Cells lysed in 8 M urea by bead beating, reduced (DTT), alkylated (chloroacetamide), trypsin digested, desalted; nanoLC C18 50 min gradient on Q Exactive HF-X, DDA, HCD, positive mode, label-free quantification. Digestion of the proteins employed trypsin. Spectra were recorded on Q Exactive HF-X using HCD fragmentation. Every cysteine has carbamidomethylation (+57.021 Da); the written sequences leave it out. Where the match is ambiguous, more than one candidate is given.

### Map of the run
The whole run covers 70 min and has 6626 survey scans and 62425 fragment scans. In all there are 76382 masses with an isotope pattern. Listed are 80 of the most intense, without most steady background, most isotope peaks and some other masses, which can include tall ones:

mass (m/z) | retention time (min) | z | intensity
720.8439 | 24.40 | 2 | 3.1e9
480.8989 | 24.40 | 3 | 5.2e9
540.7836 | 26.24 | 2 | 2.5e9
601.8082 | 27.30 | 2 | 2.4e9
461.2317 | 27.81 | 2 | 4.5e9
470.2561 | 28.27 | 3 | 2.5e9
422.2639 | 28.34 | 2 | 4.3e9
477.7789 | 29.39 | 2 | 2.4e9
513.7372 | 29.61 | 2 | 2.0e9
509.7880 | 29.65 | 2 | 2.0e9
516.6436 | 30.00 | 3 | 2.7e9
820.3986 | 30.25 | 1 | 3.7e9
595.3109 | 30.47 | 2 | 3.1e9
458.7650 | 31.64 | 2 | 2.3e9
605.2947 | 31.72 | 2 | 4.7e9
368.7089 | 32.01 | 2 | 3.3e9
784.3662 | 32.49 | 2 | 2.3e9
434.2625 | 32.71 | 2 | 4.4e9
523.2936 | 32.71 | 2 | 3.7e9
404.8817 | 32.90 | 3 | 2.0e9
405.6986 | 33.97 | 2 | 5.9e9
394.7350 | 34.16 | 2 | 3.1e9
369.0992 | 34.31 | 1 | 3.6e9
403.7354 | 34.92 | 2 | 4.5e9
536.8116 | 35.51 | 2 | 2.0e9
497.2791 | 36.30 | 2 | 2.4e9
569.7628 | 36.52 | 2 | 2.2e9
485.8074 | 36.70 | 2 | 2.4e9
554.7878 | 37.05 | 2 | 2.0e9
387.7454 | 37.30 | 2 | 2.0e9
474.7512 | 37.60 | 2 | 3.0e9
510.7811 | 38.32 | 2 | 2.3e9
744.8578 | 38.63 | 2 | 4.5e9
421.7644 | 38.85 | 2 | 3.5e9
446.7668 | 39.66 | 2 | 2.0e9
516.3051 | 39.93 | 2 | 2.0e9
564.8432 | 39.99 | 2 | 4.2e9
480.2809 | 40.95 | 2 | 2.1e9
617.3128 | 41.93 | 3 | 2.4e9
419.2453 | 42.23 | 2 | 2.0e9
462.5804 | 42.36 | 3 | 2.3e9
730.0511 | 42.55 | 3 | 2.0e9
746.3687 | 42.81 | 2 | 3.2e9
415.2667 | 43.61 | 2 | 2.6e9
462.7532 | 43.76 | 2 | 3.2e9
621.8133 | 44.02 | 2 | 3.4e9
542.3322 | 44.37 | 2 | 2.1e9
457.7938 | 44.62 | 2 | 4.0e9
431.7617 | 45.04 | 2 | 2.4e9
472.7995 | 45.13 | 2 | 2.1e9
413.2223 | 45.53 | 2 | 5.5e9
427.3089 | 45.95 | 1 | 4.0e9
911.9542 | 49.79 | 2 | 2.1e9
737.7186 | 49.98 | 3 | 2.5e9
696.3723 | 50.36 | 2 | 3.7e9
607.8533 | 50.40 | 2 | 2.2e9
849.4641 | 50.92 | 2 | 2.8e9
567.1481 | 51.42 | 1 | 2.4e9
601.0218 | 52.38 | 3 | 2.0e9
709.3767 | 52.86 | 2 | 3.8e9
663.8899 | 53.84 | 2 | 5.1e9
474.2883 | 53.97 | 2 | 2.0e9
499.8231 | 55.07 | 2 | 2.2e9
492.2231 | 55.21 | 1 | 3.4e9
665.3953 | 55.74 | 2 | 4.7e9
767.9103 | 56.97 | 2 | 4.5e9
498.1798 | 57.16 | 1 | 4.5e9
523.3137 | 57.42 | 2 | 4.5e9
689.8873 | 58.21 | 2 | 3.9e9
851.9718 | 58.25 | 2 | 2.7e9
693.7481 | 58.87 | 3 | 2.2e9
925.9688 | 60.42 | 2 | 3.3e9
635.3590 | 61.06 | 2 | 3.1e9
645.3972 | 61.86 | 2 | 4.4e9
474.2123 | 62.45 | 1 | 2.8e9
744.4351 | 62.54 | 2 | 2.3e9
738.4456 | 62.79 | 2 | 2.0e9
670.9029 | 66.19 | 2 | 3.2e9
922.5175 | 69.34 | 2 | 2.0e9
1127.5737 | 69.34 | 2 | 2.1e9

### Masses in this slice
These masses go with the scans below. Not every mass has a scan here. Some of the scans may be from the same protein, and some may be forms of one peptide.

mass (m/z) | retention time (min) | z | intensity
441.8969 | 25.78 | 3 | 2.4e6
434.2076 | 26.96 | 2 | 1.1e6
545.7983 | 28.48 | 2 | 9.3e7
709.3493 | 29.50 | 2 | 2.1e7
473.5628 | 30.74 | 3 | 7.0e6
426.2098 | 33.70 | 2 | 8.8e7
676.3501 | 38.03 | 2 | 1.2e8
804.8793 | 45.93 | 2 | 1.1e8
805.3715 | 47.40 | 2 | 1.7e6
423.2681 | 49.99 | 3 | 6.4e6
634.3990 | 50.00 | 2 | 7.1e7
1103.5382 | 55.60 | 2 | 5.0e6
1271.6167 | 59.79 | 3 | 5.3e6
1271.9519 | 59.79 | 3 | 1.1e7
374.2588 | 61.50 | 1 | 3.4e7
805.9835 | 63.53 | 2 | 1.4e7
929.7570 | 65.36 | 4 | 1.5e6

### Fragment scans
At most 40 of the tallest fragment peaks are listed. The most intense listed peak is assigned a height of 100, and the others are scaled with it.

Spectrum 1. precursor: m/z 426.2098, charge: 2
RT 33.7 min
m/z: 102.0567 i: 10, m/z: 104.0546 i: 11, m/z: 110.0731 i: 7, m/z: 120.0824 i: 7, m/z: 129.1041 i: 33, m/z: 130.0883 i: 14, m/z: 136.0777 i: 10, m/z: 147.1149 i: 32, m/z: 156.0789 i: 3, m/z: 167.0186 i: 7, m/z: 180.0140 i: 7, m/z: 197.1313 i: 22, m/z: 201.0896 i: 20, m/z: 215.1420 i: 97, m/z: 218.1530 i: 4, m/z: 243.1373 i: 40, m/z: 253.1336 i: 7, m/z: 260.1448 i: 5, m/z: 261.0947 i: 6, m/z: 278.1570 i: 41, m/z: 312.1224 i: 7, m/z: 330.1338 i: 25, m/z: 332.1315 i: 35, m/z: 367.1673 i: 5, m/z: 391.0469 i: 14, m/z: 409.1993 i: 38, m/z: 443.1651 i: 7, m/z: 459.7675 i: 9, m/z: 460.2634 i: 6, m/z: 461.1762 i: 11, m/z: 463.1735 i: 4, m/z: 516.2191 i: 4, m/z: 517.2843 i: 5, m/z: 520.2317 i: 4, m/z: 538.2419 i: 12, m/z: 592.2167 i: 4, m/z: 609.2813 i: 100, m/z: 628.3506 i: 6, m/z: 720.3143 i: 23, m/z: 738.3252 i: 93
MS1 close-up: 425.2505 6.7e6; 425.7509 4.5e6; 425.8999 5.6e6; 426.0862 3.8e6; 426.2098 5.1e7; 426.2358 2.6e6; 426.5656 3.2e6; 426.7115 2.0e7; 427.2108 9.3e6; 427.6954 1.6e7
Potential peptides: {"IEAEMMK": "99%"}
Peak identities: {"imm(E)": 102.0567, "imm(M)": 104.0546, "y1-H2O": 129.1041, "y1-NH3": 130.0883, "y1": 147.1149, "internal EA": 201.0896, "a2": 215.1420, "b2": 243.1373, "y2-H2O": 260.1448, "internal EM": 261.0947, "y2": 278.1570, "internal EAE-H2O": 312.1224, "internal EAE": 330.1338, "internal AEM": 332.1315, "y3": 409.1993, "internal EAEM": 461.1762, "internal AEMM": 463.1735, "y4-H2O": 520.2317, "y4": 538.2419, "y5": 609.2813, "y6-H2O": 720.3143, "y6": 738.3252}

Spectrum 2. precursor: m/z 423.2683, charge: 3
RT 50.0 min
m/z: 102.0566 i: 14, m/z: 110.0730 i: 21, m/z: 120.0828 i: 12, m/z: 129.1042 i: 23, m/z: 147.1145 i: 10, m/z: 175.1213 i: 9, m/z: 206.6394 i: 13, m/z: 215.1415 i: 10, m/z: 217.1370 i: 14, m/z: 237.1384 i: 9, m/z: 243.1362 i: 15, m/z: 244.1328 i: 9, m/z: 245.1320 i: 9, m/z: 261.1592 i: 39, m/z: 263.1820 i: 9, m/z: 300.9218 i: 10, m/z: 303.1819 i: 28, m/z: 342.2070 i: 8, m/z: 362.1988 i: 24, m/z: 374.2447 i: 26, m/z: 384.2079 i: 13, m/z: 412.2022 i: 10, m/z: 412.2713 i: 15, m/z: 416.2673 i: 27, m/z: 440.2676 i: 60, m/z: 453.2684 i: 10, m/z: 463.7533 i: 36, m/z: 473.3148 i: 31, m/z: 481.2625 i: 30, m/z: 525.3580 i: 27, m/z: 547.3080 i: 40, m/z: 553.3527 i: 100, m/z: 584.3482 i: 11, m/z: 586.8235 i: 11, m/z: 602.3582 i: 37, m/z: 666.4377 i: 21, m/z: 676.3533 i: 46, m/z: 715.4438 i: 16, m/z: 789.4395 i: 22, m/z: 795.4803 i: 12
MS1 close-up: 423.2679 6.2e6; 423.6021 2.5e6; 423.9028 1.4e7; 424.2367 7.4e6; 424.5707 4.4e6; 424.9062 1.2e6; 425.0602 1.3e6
Potential peptides: {"SRPVLLEVLNK": "99%"}
Peak identities: {"imm(E)": 102.0566, "y1-H2O": 129.1042, "y1": 147.1145, "internal LE-CO": 215.1415, "internal LE": 243.1362, "y2-NH3": 244.1328, "y2": 261.1592, "internal LEV": 342.2070, "y3": 374.2447, "a4": 412.2713, "b4": 440.2676, "y4": 473.3148, "a5": 525.3580, "b5": 553.3527, "y5-H2O": 584.3482, "y5": 602.3582, "b6": 666.4377, "y6": 715.4438, "b7": 795.4803}
Looks chimeric with: PFVHIEMLAGR [z=3] - y1 175.1213, b2 245.1320, y3 303.1819, y4 416.2673, b4 481.2625, y5 547.3080, y6 676.3533, y7 789.4395

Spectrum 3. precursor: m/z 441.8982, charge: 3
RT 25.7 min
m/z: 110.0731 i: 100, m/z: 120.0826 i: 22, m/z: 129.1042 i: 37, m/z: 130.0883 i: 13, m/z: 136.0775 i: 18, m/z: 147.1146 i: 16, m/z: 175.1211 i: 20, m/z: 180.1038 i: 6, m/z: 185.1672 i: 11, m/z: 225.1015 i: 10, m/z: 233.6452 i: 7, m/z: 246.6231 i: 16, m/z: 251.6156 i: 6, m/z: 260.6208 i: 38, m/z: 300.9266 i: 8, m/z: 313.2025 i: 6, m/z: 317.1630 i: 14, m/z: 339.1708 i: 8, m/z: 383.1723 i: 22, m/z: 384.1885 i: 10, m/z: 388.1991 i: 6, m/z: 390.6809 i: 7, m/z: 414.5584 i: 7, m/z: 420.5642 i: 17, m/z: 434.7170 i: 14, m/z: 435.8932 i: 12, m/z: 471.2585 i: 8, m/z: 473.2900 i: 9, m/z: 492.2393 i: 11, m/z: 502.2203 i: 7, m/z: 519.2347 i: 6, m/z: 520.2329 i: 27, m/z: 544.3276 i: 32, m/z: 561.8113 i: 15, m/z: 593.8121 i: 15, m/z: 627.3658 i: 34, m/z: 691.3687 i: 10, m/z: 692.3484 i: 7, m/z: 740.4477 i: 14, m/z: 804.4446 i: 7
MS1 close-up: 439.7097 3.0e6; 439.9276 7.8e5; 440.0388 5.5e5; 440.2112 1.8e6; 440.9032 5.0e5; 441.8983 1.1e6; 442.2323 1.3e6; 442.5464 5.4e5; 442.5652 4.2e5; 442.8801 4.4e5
Potential peptides: {"HSSAHLM[Oxidation]ANALR": "99%"}
Peak identities: {"imm(H)": 110.0731, "y1": 175.1211, "b2": 225.1015, "b5-H2O^2": 251.6156, "b5^2": 260.6208, "b6^2": 317.1630, "b4": 383.1723, "b7^2": 390.6809, "precursor-CH4SO^3": 420.5642, "precursor-H2O^3": 435.8932, "y8^2": 471.2585, "y4": 473.2900, "a5": 492.2393, "b5-H2O": 502.2203, "b5": 520.2329, "y5": 544.3276, "y11-CH4SO^2": 561.8113, "y11^2": 593.8121, "y6-CH4SO": 627.3658, "y6": 691.3687, "y7-CH4SO": 740.4477, "y7": 804.4446}

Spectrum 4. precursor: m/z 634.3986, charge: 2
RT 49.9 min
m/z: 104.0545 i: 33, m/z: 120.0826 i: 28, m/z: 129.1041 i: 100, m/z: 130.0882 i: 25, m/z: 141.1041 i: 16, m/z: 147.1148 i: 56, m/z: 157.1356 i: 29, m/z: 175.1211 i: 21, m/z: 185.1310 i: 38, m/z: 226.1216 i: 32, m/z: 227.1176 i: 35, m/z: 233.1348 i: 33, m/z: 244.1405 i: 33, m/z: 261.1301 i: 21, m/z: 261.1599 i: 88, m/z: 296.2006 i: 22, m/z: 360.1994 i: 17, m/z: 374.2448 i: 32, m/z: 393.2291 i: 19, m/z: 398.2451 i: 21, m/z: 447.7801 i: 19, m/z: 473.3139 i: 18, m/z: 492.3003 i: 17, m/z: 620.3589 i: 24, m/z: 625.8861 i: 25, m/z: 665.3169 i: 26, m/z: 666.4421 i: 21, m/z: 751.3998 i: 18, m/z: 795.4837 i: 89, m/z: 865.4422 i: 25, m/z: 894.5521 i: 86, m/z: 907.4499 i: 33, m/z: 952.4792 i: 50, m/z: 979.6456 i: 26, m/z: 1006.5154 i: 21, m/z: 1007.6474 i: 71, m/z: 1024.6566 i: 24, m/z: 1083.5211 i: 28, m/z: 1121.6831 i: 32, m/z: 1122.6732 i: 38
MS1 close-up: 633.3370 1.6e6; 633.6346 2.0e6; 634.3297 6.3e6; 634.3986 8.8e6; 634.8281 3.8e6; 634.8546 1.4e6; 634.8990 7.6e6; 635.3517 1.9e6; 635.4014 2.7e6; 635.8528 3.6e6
The same neutral mass as scan 2, at another charge and at about the same time. Shared peaks include scan 2's b6, b7, y1, y2, y3 and y4.
Potential peptides: {"SRPVLLEVLNK": "99%"}
Peak identities: {"y1-H2O": 129.1041, "y1-NH3": 130.0882, "y1": 147.1148, "b2-NH3": 227.1176, "b2": 244.1405, "y2": 261.1599, "y3": 374.2448, "b7^2": 398.2451, "b8^2": 447.7801, "y4": 473.3139, "precursor-NH3^2": 625.8861, "b6": 666.4421, "b7": 795.4837, "b8": 894.5521, "a9": 979.6456, "b9": 1007.6474, "y9": 1024.6566, "b10": 1121.6831}

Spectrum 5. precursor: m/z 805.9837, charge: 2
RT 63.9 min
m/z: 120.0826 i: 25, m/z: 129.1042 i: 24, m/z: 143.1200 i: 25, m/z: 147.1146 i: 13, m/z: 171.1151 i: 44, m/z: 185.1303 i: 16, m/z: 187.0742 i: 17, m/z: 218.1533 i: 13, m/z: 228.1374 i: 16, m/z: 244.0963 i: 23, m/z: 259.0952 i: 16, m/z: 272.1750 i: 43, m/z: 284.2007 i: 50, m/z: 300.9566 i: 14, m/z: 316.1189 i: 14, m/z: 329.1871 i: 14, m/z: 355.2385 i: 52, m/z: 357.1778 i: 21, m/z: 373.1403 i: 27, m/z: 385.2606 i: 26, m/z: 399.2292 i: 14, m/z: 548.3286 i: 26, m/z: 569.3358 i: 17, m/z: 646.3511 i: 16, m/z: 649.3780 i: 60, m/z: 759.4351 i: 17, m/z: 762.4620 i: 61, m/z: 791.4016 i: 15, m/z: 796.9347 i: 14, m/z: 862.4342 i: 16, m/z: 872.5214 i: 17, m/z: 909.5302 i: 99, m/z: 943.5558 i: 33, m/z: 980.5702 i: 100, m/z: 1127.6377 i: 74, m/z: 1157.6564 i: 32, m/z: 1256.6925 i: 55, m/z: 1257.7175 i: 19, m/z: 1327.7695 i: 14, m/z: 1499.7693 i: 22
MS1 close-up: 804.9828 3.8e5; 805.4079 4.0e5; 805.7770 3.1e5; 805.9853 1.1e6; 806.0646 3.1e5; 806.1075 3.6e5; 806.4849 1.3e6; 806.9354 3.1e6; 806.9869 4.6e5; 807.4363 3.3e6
Potential peptides: {"AVIAVDVAILDEAIAK": "99%"}
Peak identities: {"y1-H2O": 129.1042, "a2": 143.1200, "y1": 147.1146, "b2": 171.1151, "y2": 218.1533, "b3": 284.2007, "internal DEA": 316.1189, "b4": 355.2385, "internal IAVD": 399.2292, "b6": 569.3358, "y6": 646.3511, "y7": 759.4351, "y8": 872.5214, "y9": 943.5558, "y11": 1157.6564, "y13": 1327.7695}
Looks chimeric with: IGGEEFAFLTYLPR [z=2] - b3 228.1374, y2 272.1750, y3 385.2606, y4 548.3286, y5 649.3780, y6 762.4620, y7 909.5302, y8 980.5702, y9 1127.6377, y13 1499.7693

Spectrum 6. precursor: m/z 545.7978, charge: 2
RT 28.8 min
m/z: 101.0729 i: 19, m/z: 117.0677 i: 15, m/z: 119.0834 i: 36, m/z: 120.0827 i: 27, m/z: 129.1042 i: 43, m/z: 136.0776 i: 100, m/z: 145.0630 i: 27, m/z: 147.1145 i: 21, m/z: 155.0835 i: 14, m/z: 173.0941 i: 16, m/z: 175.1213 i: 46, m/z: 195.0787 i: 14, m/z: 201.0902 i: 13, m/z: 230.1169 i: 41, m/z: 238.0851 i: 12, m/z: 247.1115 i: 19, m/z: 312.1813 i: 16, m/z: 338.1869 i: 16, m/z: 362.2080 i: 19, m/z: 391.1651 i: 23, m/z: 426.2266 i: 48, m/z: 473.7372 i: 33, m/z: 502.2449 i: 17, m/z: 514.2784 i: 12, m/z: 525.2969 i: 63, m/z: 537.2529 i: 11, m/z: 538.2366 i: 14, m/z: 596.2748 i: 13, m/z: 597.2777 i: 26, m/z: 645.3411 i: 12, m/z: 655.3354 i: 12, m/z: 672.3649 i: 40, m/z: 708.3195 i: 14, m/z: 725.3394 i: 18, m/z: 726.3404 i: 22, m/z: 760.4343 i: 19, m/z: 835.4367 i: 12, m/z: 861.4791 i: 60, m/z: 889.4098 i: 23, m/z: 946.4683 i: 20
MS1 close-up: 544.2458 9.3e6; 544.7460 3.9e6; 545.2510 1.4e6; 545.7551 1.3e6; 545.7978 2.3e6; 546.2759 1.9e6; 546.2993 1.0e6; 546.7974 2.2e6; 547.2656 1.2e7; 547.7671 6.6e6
Potential peptides: {"TQTGEVLSQK": "90%"}
Peak identities: {"imm(Q)": 101.0729, "y1-H2O": 129.1042, "y1": 147.1145, "b2": 230.1169, "y3": 362.2080, "y7": 760.4343, "y8": 861.4791}

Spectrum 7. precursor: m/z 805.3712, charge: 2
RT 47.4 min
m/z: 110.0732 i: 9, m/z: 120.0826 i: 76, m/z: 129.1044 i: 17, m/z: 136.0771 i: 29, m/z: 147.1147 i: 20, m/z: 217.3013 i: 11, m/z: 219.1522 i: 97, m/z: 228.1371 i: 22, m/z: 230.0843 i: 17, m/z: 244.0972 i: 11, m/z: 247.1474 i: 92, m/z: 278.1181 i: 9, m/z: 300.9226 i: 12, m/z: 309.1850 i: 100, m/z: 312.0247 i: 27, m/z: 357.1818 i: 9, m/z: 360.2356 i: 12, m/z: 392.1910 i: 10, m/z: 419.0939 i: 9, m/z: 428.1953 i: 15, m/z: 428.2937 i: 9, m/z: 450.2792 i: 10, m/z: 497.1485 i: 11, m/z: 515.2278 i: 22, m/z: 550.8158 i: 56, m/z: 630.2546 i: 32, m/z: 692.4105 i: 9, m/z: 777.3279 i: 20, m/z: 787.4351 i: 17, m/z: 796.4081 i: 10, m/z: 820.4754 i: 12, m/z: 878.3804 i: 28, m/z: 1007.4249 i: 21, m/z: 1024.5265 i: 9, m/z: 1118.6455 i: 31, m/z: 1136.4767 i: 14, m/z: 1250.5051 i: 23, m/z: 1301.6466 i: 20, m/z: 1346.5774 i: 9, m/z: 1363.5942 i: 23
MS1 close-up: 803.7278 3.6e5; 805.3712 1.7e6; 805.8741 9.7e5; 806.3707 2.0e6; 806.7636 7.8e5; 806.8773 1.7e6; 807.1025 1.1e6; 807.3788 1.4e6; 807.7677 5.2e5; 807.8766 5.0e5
Potential peptides: {"FVLNEETFN[Deamidated]SHSNA": "99%"}
Peak identities: {"imm(H)": 110.0732, "imm(F)": 120.0826, "a2": 219.1522, "internal LN": 228.1371, "internal NE": 244.0972, "b2": 247.1474, "internal LNE": 357.1818, "b3": 360.2356, "y4": 428.1953, "y5": 515.2278, "y6": 630.2546, "y7": 777.3279, "y8": 878.3804, "y9": 1007.4249, "y10": 1136.4767, "y11": 1250.5051, "y12-NH3": 1346.5774, "y12": 1363.5942}

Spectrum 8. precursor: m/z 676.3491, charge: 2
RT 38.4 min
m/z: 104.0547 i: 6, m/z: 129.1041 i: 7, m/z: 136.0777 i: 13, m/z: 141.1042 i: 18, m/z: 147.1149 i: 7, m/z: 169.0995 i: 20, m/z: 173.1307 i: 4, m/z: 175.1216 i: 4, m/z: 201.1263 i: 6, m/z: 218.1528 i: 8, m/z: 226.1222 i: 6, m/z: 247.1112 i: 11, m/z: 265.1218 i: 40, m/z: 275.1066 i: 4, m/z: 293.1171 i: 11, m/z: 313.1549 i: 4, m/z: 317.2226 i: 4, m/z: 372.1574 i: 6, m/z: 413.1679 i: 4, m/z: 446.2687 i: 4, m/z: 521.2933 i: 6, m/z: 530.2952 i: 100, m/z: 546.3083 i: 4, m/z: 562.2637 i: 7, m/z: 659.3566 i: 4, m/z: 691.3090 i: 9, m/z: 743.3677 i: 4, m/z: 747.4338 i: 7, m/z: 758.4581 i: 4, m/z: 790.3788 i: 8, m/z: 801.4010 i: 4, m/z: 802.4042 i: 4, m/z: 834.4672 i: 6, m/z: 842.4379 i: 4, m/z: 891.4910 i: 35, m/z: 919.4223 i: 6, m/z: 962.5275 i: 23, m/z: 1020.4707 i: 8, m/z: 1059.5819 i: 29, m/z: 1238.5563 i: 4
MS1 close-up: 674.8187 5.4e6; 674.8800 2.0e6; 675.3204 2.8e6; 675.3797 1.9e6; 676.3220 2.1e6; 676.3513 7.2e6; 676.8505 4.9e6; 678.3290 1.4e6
Potential peptides: {"EYPAGSSTLEVAK": "99%"}
Peak identities: {"y1-H2O": 129.1041, "imm(Y)": 136.0777, "internal PA-CO": 141.1042, "y1": 147.1149, "internal PA": 169.0995, "y2-NH3": 201.1263, "y2": 218.1528, "internal PAG": 226.1222, "a2": 265.1218, "b2-H2O": 275.1066, "b2": 293.1171, "internal PAGS": 313.1549, "y3": 317.2226, "b3-H2O": 372.1574, "y4": 446.2687, "y11-H2O^2": 521.2933, "y11^2": 530.2952, "y7": 747.4338, "y8": 834.4672, "y9": 891.4910, "y10": 962.5275, "y11": 1059.5819}
Looks chimeric with: ISMTEVEGDNTR [z=2] - y1 175.1216, b5 562.2637, y6 691.3090, b7 790.3788, y8 919.4223, y9 1020.4707, y11 1238.5563

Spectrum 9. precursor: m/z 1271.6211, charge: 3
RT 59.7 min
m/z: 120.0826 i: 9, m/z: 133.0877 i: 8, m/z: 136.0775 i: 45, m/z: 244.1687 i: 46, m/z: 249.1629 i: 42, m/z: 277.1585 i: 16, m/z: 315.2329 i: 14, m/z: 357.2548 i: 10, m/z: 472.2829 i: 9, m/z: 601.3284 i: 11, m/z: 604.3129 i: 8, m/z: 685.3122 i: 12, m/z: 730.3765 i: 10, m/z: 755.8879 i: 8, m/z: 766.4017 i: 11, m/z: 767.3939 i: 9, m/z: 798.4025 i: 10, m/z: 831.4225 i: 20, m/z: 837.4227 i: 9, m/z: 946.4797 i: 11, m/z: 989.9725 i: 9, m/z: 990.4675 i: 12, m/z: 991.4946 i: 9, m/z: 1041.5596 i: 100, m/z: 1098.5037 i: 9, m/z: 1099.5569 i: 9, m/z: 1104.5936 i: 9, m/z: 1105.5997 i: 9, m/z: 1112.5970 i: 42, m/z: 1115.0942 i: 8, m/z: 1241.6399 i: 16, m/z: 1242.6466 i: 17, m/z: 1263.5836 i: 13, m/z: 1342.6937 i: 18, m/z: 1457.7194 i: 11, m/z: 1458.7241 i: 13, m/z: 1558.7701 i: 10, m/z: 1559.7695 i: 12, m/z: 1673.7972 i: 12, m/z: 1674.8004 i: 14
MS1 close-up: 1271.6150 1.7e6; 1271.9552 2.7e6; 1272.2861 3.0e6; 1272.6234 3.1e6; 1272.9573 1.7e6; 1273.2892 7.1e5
Potential peptides: {"LYPDIHFGVGPAIDNGFYYDTDTEAPITEEDLPK": "90%"}
Peak identities: {"imm(F)": 120.0826, "imm(Y)": 136.0775, "y2": 244.1687, "a2": 249.1629, "b2": 277.1585, "y3": 357.2548, "y4": 472.2829, "y5": 601.3284, "internal PITEED": 685.3122, "y6": 730.3765, "y7": 831.4225, "y9": 1041.5596, "y10": 1112.5970, "y11": 1241.6399, "y11 isotope": 1242.6466, "y12": 1342.6937, "y13": 1457.7194, "y13 isotope": 1458.7241, "y14": 1558.7701, "y14 isotope": 1559.7695, "y15": 1673.7972, "y15 isotope": 1674.8004}

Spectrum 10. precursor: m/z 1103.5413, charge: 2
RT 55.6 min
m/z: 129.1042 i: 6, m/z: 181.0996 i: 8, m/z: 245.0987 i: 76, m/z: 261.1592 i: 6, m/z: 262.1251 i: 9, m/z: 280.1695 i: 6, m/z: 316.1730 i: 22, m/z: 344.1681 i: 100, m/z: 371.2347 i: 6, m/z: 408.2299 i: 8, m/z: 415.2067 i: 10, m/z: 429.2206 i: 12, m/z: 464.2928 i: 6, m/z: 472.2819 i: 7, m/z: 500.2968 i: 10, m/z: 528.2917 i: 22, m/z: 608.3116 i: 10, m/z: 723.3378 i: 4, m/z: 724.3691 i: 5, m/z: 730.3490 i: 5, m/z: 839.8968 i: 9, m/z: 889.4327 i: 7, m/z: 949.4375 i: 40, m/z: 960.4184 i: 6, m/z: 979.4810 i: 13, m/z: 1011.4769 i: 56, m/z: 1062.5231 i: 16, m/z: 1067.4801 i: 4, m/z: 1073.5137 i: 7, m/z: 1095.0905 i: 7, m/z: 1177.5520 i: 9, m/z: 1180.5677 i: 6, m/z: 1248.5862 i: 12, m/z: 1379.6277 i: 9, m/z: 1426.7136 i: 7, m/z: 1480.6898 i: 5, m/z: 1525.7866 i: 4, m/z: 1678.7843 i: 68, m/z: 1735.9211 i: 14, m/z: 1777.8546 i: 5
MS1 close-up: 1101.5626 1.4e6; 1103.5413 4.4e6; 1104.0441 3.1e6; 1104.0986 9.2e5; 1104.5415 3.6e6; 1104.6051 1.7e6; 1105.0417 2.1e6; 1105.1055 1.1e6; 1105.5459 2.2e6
Potential peptides: {"ALPM[Oxidation]VPTTMADLPEDAEFNK": "99%"}
Peak identities: {"y1-H2O": 129.1042, "internal PM[Oxidation]": 245.0987, "y2": 261.1592, "internal PM[Oxidation]V": 344.1681, "y3": 408.2299, "b4": 429.2206, "b5-CH4SO": 464.2928, "a5": 500.2968, "b5": 528.2917, "y5": 608.3116, "y6": 723.3378, "y15^2": 839.8968, "y16^2": 889.4327, "y8": 949.4375, "y18-CH4SO^2": 979.4810, "y18^2": 1011.4769, "y9": 1062.5231, "y10": 1177.5520, "y11": 1248.5862, "y12": 1379.6277, "y13": 1480.6898, "y15": 1678.7843, "y16": 1777.8546}

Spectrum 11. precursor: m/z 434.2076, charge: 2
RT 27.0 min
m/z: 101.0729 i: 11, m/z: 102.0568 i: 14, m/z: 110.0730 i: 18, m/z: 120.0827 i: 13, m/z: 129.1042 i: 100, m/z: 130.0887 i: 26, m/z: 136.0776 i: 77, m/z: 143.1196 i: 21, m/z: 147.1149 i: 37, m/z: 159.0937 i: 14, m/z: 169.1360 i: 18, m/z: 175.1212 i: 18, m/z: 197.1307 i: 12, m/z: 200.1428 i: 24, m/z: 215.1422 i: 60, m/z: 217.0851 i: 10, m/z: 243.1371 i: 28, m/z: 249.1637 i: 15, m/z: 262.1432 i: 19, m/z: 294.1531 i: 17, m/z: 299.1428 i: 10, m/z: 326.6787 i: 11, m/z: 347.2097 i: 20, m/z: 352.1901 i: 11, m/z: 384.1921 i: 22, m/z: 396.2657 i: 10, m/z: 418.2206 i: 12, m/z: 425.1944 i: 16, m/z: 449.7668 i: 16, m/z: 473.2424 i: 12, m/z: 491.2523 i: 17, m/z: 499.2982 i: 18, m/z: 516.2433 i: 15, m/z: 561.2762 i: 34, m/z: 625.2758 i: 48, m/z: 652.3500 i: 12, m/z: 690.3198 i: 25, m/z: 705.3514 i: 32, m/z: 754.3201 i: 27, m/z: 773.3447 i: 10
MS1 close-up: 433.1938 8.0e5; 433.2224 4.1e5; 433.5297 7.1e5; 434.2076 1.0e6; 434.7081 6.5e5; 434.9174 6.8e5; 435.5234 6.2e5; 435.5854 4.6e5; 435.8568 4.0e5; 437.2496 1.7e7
Against scan 1, this peptide measures about 16.00 Da heavier. The peaks in common include scan 1's b2 and y1. Moved by the same mass: that scan's y2 to 294.1531, y3 to 425.1944, y5 to 625.2758, y6 to 754.3201.
Potential peptides: {"IEAEMM[Oxidation]K": "95%", "IEAEM[Oxidation]MK": "5%"}
Same sequence; the site is what is uncertain.
Peak identities, taking the likeliest candidate: {"imm(E)": 102.0568, "y1-H2O": 129.1042, "y1-NH3": 130.0887, "y1": 147.1149, "a2": 215.1422, "b2": 243.1371, "y2": 294.1531, "y3": 425.1944, "y5-CH4SO": 561.2762, "y5": 625.2758, "y6-CH4SO": 690.3198, "y6": 754.3201}

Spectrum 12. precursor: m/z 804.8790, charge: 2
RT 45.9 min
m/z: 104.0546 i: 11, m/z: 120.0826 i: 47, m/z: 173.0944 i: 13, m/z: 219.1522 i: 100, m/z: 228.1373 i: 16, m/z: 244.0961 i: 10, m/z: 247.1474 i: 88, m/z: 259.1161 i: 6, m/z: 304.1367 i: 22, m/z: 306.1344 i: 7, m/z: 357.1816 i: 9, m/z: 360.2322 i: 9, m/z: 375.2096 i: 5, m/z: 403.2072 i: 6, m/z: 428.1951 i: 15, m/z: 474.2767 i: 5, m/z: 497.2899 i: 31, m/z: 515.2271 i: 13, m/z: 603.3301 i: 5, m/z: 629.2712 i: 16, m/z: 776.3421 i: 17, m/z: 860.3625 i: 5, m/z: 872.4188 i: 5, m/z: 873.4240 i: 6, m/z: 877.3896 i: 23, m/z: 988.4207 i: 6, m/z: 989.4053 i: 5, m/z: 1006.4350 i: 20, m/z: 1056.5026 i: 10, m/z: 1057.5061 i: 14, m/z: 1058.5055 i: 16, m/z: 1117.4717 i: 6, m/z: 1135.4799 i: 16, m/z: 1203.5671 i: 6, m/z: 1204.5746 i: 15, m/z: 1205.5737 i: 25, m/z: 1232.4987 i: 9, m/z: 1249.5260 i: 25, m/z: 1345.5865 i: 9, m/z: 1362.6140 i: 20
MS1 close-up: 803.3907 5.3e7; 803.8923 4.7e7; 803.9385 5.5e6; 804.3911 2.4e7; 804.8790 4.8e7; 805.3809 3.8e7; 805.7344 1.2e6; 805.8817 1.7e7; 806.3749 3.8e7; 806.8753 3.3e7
Relative to scan 7, the neutral mass is about 0.98 Da lighter. Shared peaks include scan 7's b2, b3, y4 and y5. Moved by the same mass: scan 7's y6 to 629.2712, y7 to 776.3421, y8 to 877.3896, y9 to 1006.4350, y10 to 1135.4799.
Potential peptides: {"FVLNEETFNSHSNA": "99%"}
Peak identities: {"imm(F)": 120.0826, "a2": 219.1522, "internal LN": 228.1373, "internal NE": 244.0961, "b2": 247.1474, "internal LNE": 357.1816, "b3": 360.2322, "y4": 428.1951, "b4": 474.2767, "y5": 515.2271, "y6": 629.2712, "y7": 776.3421, "y8-NH3": 860.3625, "y8": 877.3896, "y9-H2O": 988.4207, "y9-NH3": 989.4053, "y9": 1006.4350, "y10-H2O": 1117.4717, "y10": 1135.4799, "y11-NH3": 1232.4987, "y11": 1249.5260, "y12-NH3": 1345.5865, "y12": 1362.6140}
Looks chimeric with: TAMVFGQMNEPPGAR [z=2] - b2 173.0944, b3 304.1367, b4 403.2072, y5 497.2899, y10 1056.5026, y11 1203.5671

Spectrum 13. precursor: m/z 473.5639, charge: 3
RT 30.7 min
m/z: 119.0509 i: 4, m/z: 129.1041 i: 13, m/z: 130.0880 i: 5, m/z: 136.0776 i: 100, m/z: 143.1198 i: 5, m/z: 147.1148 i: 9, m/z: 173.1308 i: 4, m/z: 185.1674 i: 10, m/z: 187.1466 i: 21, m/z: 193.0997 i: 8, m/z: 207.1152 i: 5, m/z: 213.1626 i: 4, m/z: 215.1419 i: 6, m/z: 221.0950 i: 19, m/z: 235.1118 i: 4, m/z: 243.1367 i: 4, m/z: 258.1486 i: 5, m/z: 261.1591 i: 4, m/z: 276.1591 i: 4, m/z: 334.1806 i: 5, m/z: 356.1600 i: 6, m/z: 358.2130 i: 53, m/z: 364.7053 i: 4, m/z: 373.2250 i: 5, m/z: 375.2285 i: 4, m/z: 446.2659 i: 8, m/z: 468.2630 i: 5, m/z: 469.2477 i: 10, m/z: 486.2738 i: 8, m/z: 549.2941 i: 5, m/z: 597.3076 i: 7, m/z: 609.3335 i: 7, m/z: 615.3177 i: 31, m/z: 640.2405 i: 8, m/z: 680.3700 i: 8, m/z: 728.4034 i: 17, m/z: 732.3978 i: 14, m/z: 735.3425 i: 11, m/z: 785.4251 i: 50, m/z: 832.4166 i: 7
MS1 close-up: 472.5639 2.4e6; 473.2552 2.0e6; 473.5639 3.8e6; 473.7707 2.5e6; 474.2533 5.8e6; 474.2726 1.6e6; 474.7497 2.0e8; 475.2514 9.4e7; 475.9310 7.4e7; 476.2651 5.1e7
Potential peptides: {"SNHEN[Deamidated]GVAYAVEK": "75%", "SN[Deamidated]HENGVAYAVEK": "20%"}
Same sequence; the site is what is uncertain.
Peak identities, taking the likeliest candidate: {"y1-H2O": 129.1041, "y1-NH3": 130.0880, "imm(Y)": 136.0776, "y1": 147.1148, "y2-H2O": 258.1486, "y2": 276.1591, "internal VAY": 334.1806, "y3": 375.2285, "y4": 446.2659, "y5": 609.3335, "b6": 640.2405, "y6": 680.3700}

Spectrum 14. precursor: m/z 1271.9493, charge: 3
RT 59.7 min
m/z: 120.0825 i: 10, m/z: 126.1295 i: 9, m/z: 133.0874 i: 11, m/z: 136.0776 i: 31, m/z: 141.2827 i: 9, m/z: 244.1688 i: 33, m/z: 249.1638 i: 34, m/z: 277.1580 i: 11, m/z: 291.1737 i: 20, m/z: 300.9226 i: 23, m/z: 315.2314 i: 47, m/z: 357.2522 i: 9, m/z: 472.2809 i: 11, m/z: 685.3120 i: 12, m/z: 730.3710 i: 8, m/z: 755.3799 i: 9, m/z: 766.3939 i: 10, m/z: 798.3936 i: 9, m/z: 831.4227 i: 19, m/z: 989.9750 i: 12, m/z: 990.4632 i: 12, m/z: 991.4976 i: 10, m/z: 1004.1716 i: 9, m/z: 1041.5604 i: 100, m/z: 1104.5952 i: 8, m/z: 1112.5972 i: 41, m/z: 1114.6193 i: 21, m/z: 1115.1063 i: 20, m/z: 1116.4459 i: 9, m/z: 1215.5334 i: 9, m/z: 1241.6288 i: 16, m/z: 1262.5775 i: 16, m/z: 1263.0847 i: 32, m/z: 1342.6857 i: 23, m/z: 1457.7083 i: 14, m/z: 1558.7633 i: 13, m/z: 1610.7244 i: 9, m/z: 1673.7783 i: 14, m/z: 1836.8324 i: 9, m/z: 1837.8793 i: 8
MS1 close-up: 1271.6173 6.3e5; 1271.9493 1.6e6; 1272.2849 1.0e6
Against scan 9, the neutral mass is about 0.98 Da heavier. Shared peaks include that scan's y7, y9, y10, y11, y12, y13, y14 and y15.
Potential peptides: {"LYPDIHFGVGPAIDN[Deamidated]GFYYDTDTEAPITEEDLPK": "55%", "LYPDIHFGVGPAIDNGFYYDTDTEAPITEEDLPK via the M+1 peak": "35%"}
A deamidated peptide is hard to tell from a heavier isotope of the unmodified one.
Peak identities, taking the likeliest candidate: {"imm(F)": 120.0825, "imm(Y)": 136.0776, "y2": 244.1688, "a2": 249.1638, "b2": 277.1580, "y3": 357.2522, "y4": 472.2809, "internal PITEED": 685.3120, "y6": 730.3710, "y7": 831.4227, "y9": 1041.5604, "y10": 1112.5972, "y11": 1241.6288, "y12": 1342.6857, "y13": 1457.7083, "y14": 1558.7633, "y15": 1673.7783, "y16": 1836.8324}

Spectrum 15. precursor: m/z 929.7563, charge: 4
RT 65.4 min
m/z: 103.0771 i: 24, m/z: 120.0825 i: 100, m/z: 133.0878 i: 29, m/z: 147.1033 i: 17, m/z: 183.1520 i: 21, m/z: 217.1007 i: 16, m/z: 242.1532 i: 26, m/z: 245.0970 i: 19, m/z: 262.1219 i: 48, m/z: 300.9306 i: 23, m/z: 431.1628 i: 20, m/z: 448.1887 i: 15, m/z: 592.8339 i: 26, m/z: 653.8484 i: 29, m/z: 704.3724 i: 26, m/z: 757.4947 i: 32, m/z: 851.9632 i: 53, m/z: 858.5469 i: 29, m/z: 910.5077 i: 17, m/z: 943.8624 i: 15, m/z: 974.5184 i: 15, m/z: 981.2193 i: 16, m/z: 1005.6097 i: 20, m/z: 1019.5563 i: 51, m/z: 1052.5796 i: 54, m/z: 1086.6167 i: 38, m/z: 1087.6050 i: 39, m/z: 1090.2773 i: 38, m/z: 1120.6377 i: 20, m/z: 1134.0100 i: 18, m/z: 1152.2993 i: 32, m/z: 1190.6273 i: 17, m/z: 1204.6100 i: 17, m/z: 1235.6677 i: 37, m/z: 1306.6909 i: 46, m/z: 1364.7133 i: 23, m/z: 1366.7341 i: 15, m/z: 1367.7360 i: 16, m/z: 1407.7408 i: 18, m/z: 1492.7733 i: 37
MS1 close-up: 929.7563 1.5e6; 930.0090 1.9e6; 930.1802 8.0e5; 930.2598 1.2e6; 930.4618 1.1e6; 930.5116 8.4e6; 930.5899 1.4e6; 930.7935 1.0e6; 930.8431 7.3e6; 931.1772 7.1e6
Potential peptides: {"FNGELVDLVRPLEVDGSLEIITPDHEDALQIIR": "30%", "FNGELVDLVRPLEVDGSLEIITPDHEDALQILR": "30%", "something unlisted": "40%"}
The I/L forms fit the peaks equally well.
Peak identities, taking the likeliest candidate: {"imm(F)": 120.0825, "b2-NH3": 245.0970, "b2": 262.1219, "b4-NH3": 431.1628, "b4": 448.1887, "y11^2": 653.8484, "y12^2": 704.3724, "y26^3": 981.2193, "y27^3": 1019.5563, "y28^3": 1052.5796, "y29^3": 1090.2773, "y31^3": 1152.2993, "y11": 1306.6909, "y12": 1407.7408}
Looks chimeric with: LQANAHPIQLPIGAEDDFTGIIDLVK [z=3] - b2 242.1532, y7 757.4947, y9 1005.6097, b10 1086.6167, y10 1120.6377, y11 1235.6677, y12 1364.7133, y14 1492.7733

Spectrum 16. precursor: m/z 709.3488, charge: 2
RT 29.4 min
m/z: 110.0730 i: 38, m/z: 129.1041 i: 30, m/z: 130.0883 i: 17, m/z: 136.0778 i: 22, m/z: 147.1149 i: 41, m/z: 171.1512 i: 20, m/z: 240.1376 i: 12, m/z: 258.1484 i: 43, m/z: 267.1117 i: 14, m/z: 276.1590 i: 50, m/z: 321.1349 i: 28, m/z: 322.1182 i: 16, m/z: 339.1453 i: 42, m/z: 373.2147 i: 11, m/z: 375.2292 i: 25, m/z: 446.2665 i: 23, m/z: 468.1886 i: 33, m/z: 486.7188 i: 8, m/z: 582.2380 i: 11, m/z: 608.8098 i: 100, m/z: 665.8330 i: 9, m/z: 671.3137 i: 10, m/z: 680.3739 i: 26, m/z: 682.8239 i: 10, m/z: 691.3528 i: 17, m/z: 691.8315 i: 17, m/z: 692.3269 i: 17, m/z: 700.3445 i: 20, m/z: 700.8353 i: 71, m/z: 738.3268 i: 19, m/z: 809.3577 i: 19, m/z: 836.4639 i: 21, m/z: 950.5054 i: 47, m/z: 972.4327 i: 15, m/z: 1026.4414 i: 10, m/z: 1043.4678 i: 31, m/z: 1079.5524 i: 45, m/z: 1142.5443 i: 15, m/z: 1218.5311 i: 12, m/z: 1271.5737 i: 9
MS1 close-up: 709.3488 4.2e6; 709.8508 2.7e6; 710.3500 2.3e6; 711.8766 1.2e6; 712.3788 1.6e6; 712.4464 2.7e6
Potential peptides: {"SNHENGVAYAVEK": "99%"}
Peak identities: {"imm(H)": 110.0730, "y1-H2O": 129.1041, "y1-NH3": 130.0883, "imm(Y)": 136.0778, "y1": 147.1149, "y2-H2O": 258.1484, "internal HE": 267.1117, "y2": 276.1590, "b3-H2O": 321.1349, "b3-NH3": 322.1182, "b3": 339.1453, "y3": 375.2292, "y4": 446.2665, "b4": 468.1886, "b9^2": 486.7188, "b5": 582.2380, "y11^2": 608.8098, "y12^2": 665.8330, "y6": 680.3739, "precursor-H2O^2": 700.3445, "precursor-NH3^2": 700.8353, "b7": 738.3268, "b8": 809.3577, "y8": 836.4639, "y9": 950.5054, "b9": 972.4327, "b10-NH3": 1026.4414, "b10": 1043.4678, "y10": 1079.5524, "b11": 1142.5443, "b12": 1271.5737}

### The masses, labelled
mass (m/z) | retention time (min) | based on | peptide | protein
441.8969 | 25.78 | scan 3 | HSSAHLM[Oxidation]ANALR | thrS
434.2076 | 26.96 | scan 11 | IEAEMM[Oxidation]K (site uncertain) | thrS
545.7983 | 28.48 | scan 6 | TQTGEVLSQK | yidA
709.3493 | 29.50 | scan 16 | SNHENGVAYAVEK | yidA
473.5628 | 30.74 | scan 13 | SNHEN[Deamidated]GVAYAVEK (site uncertain) | yidA
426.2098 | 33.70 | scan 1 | IEAEMMK | thrS
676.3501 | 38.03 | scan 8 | EYPAGSSTLEVAK | thrS
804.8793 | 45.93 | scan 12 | FVLNEETFNSHSNA | yidA
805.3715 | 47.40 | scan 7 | FVLNEETFN[Deamidated]SHSNA | yidA
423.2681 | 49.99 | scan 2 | SRPVLLEVLNK | yidA
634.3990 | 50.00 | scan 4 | SRPVLLEVLNK | yidA
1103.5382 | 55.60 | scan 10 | ALPM[Oxidation]VPTTMADLPEDAEFNK | yidA
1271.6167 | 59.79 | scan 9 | LYPDIHFGVGPAIDNGFYYDTDTEAPITEEDLPK | thrS
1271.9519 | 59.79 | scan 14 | LYPDIHFGVGPAIDN[Deamidated]GFYYDTDTEAPITEEDLPK (uncertain) | thrS
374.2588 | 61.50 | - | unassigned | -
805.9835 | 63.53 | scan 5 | AVIAVDVAILDEAIAK | yidA
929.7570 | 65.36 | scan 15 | FNGELVDLVRPLEVDGSLEIITPDHEDALQIIR (only a guess) | thrS, if the peptide is right

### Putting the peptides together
- Scans 1, 3, 8, 9, 11 and 14: 4 peptides of Threonine--tRNA ligase (thrS, A0AAW9KAG6). These scans cover residues 15-27, 75-86 and 88-128 of its 645 residues. Scan 15 may belong here too.
- Scans 2, 4, 5, 6, 7, 10, 12, 13 and 16: 6 peptides of Sugar-phosphatase (yidA, A0AAW9JXU7). These scans cover residues 76-85, 133-168, 182-192 and 253-279 of its 279 residues.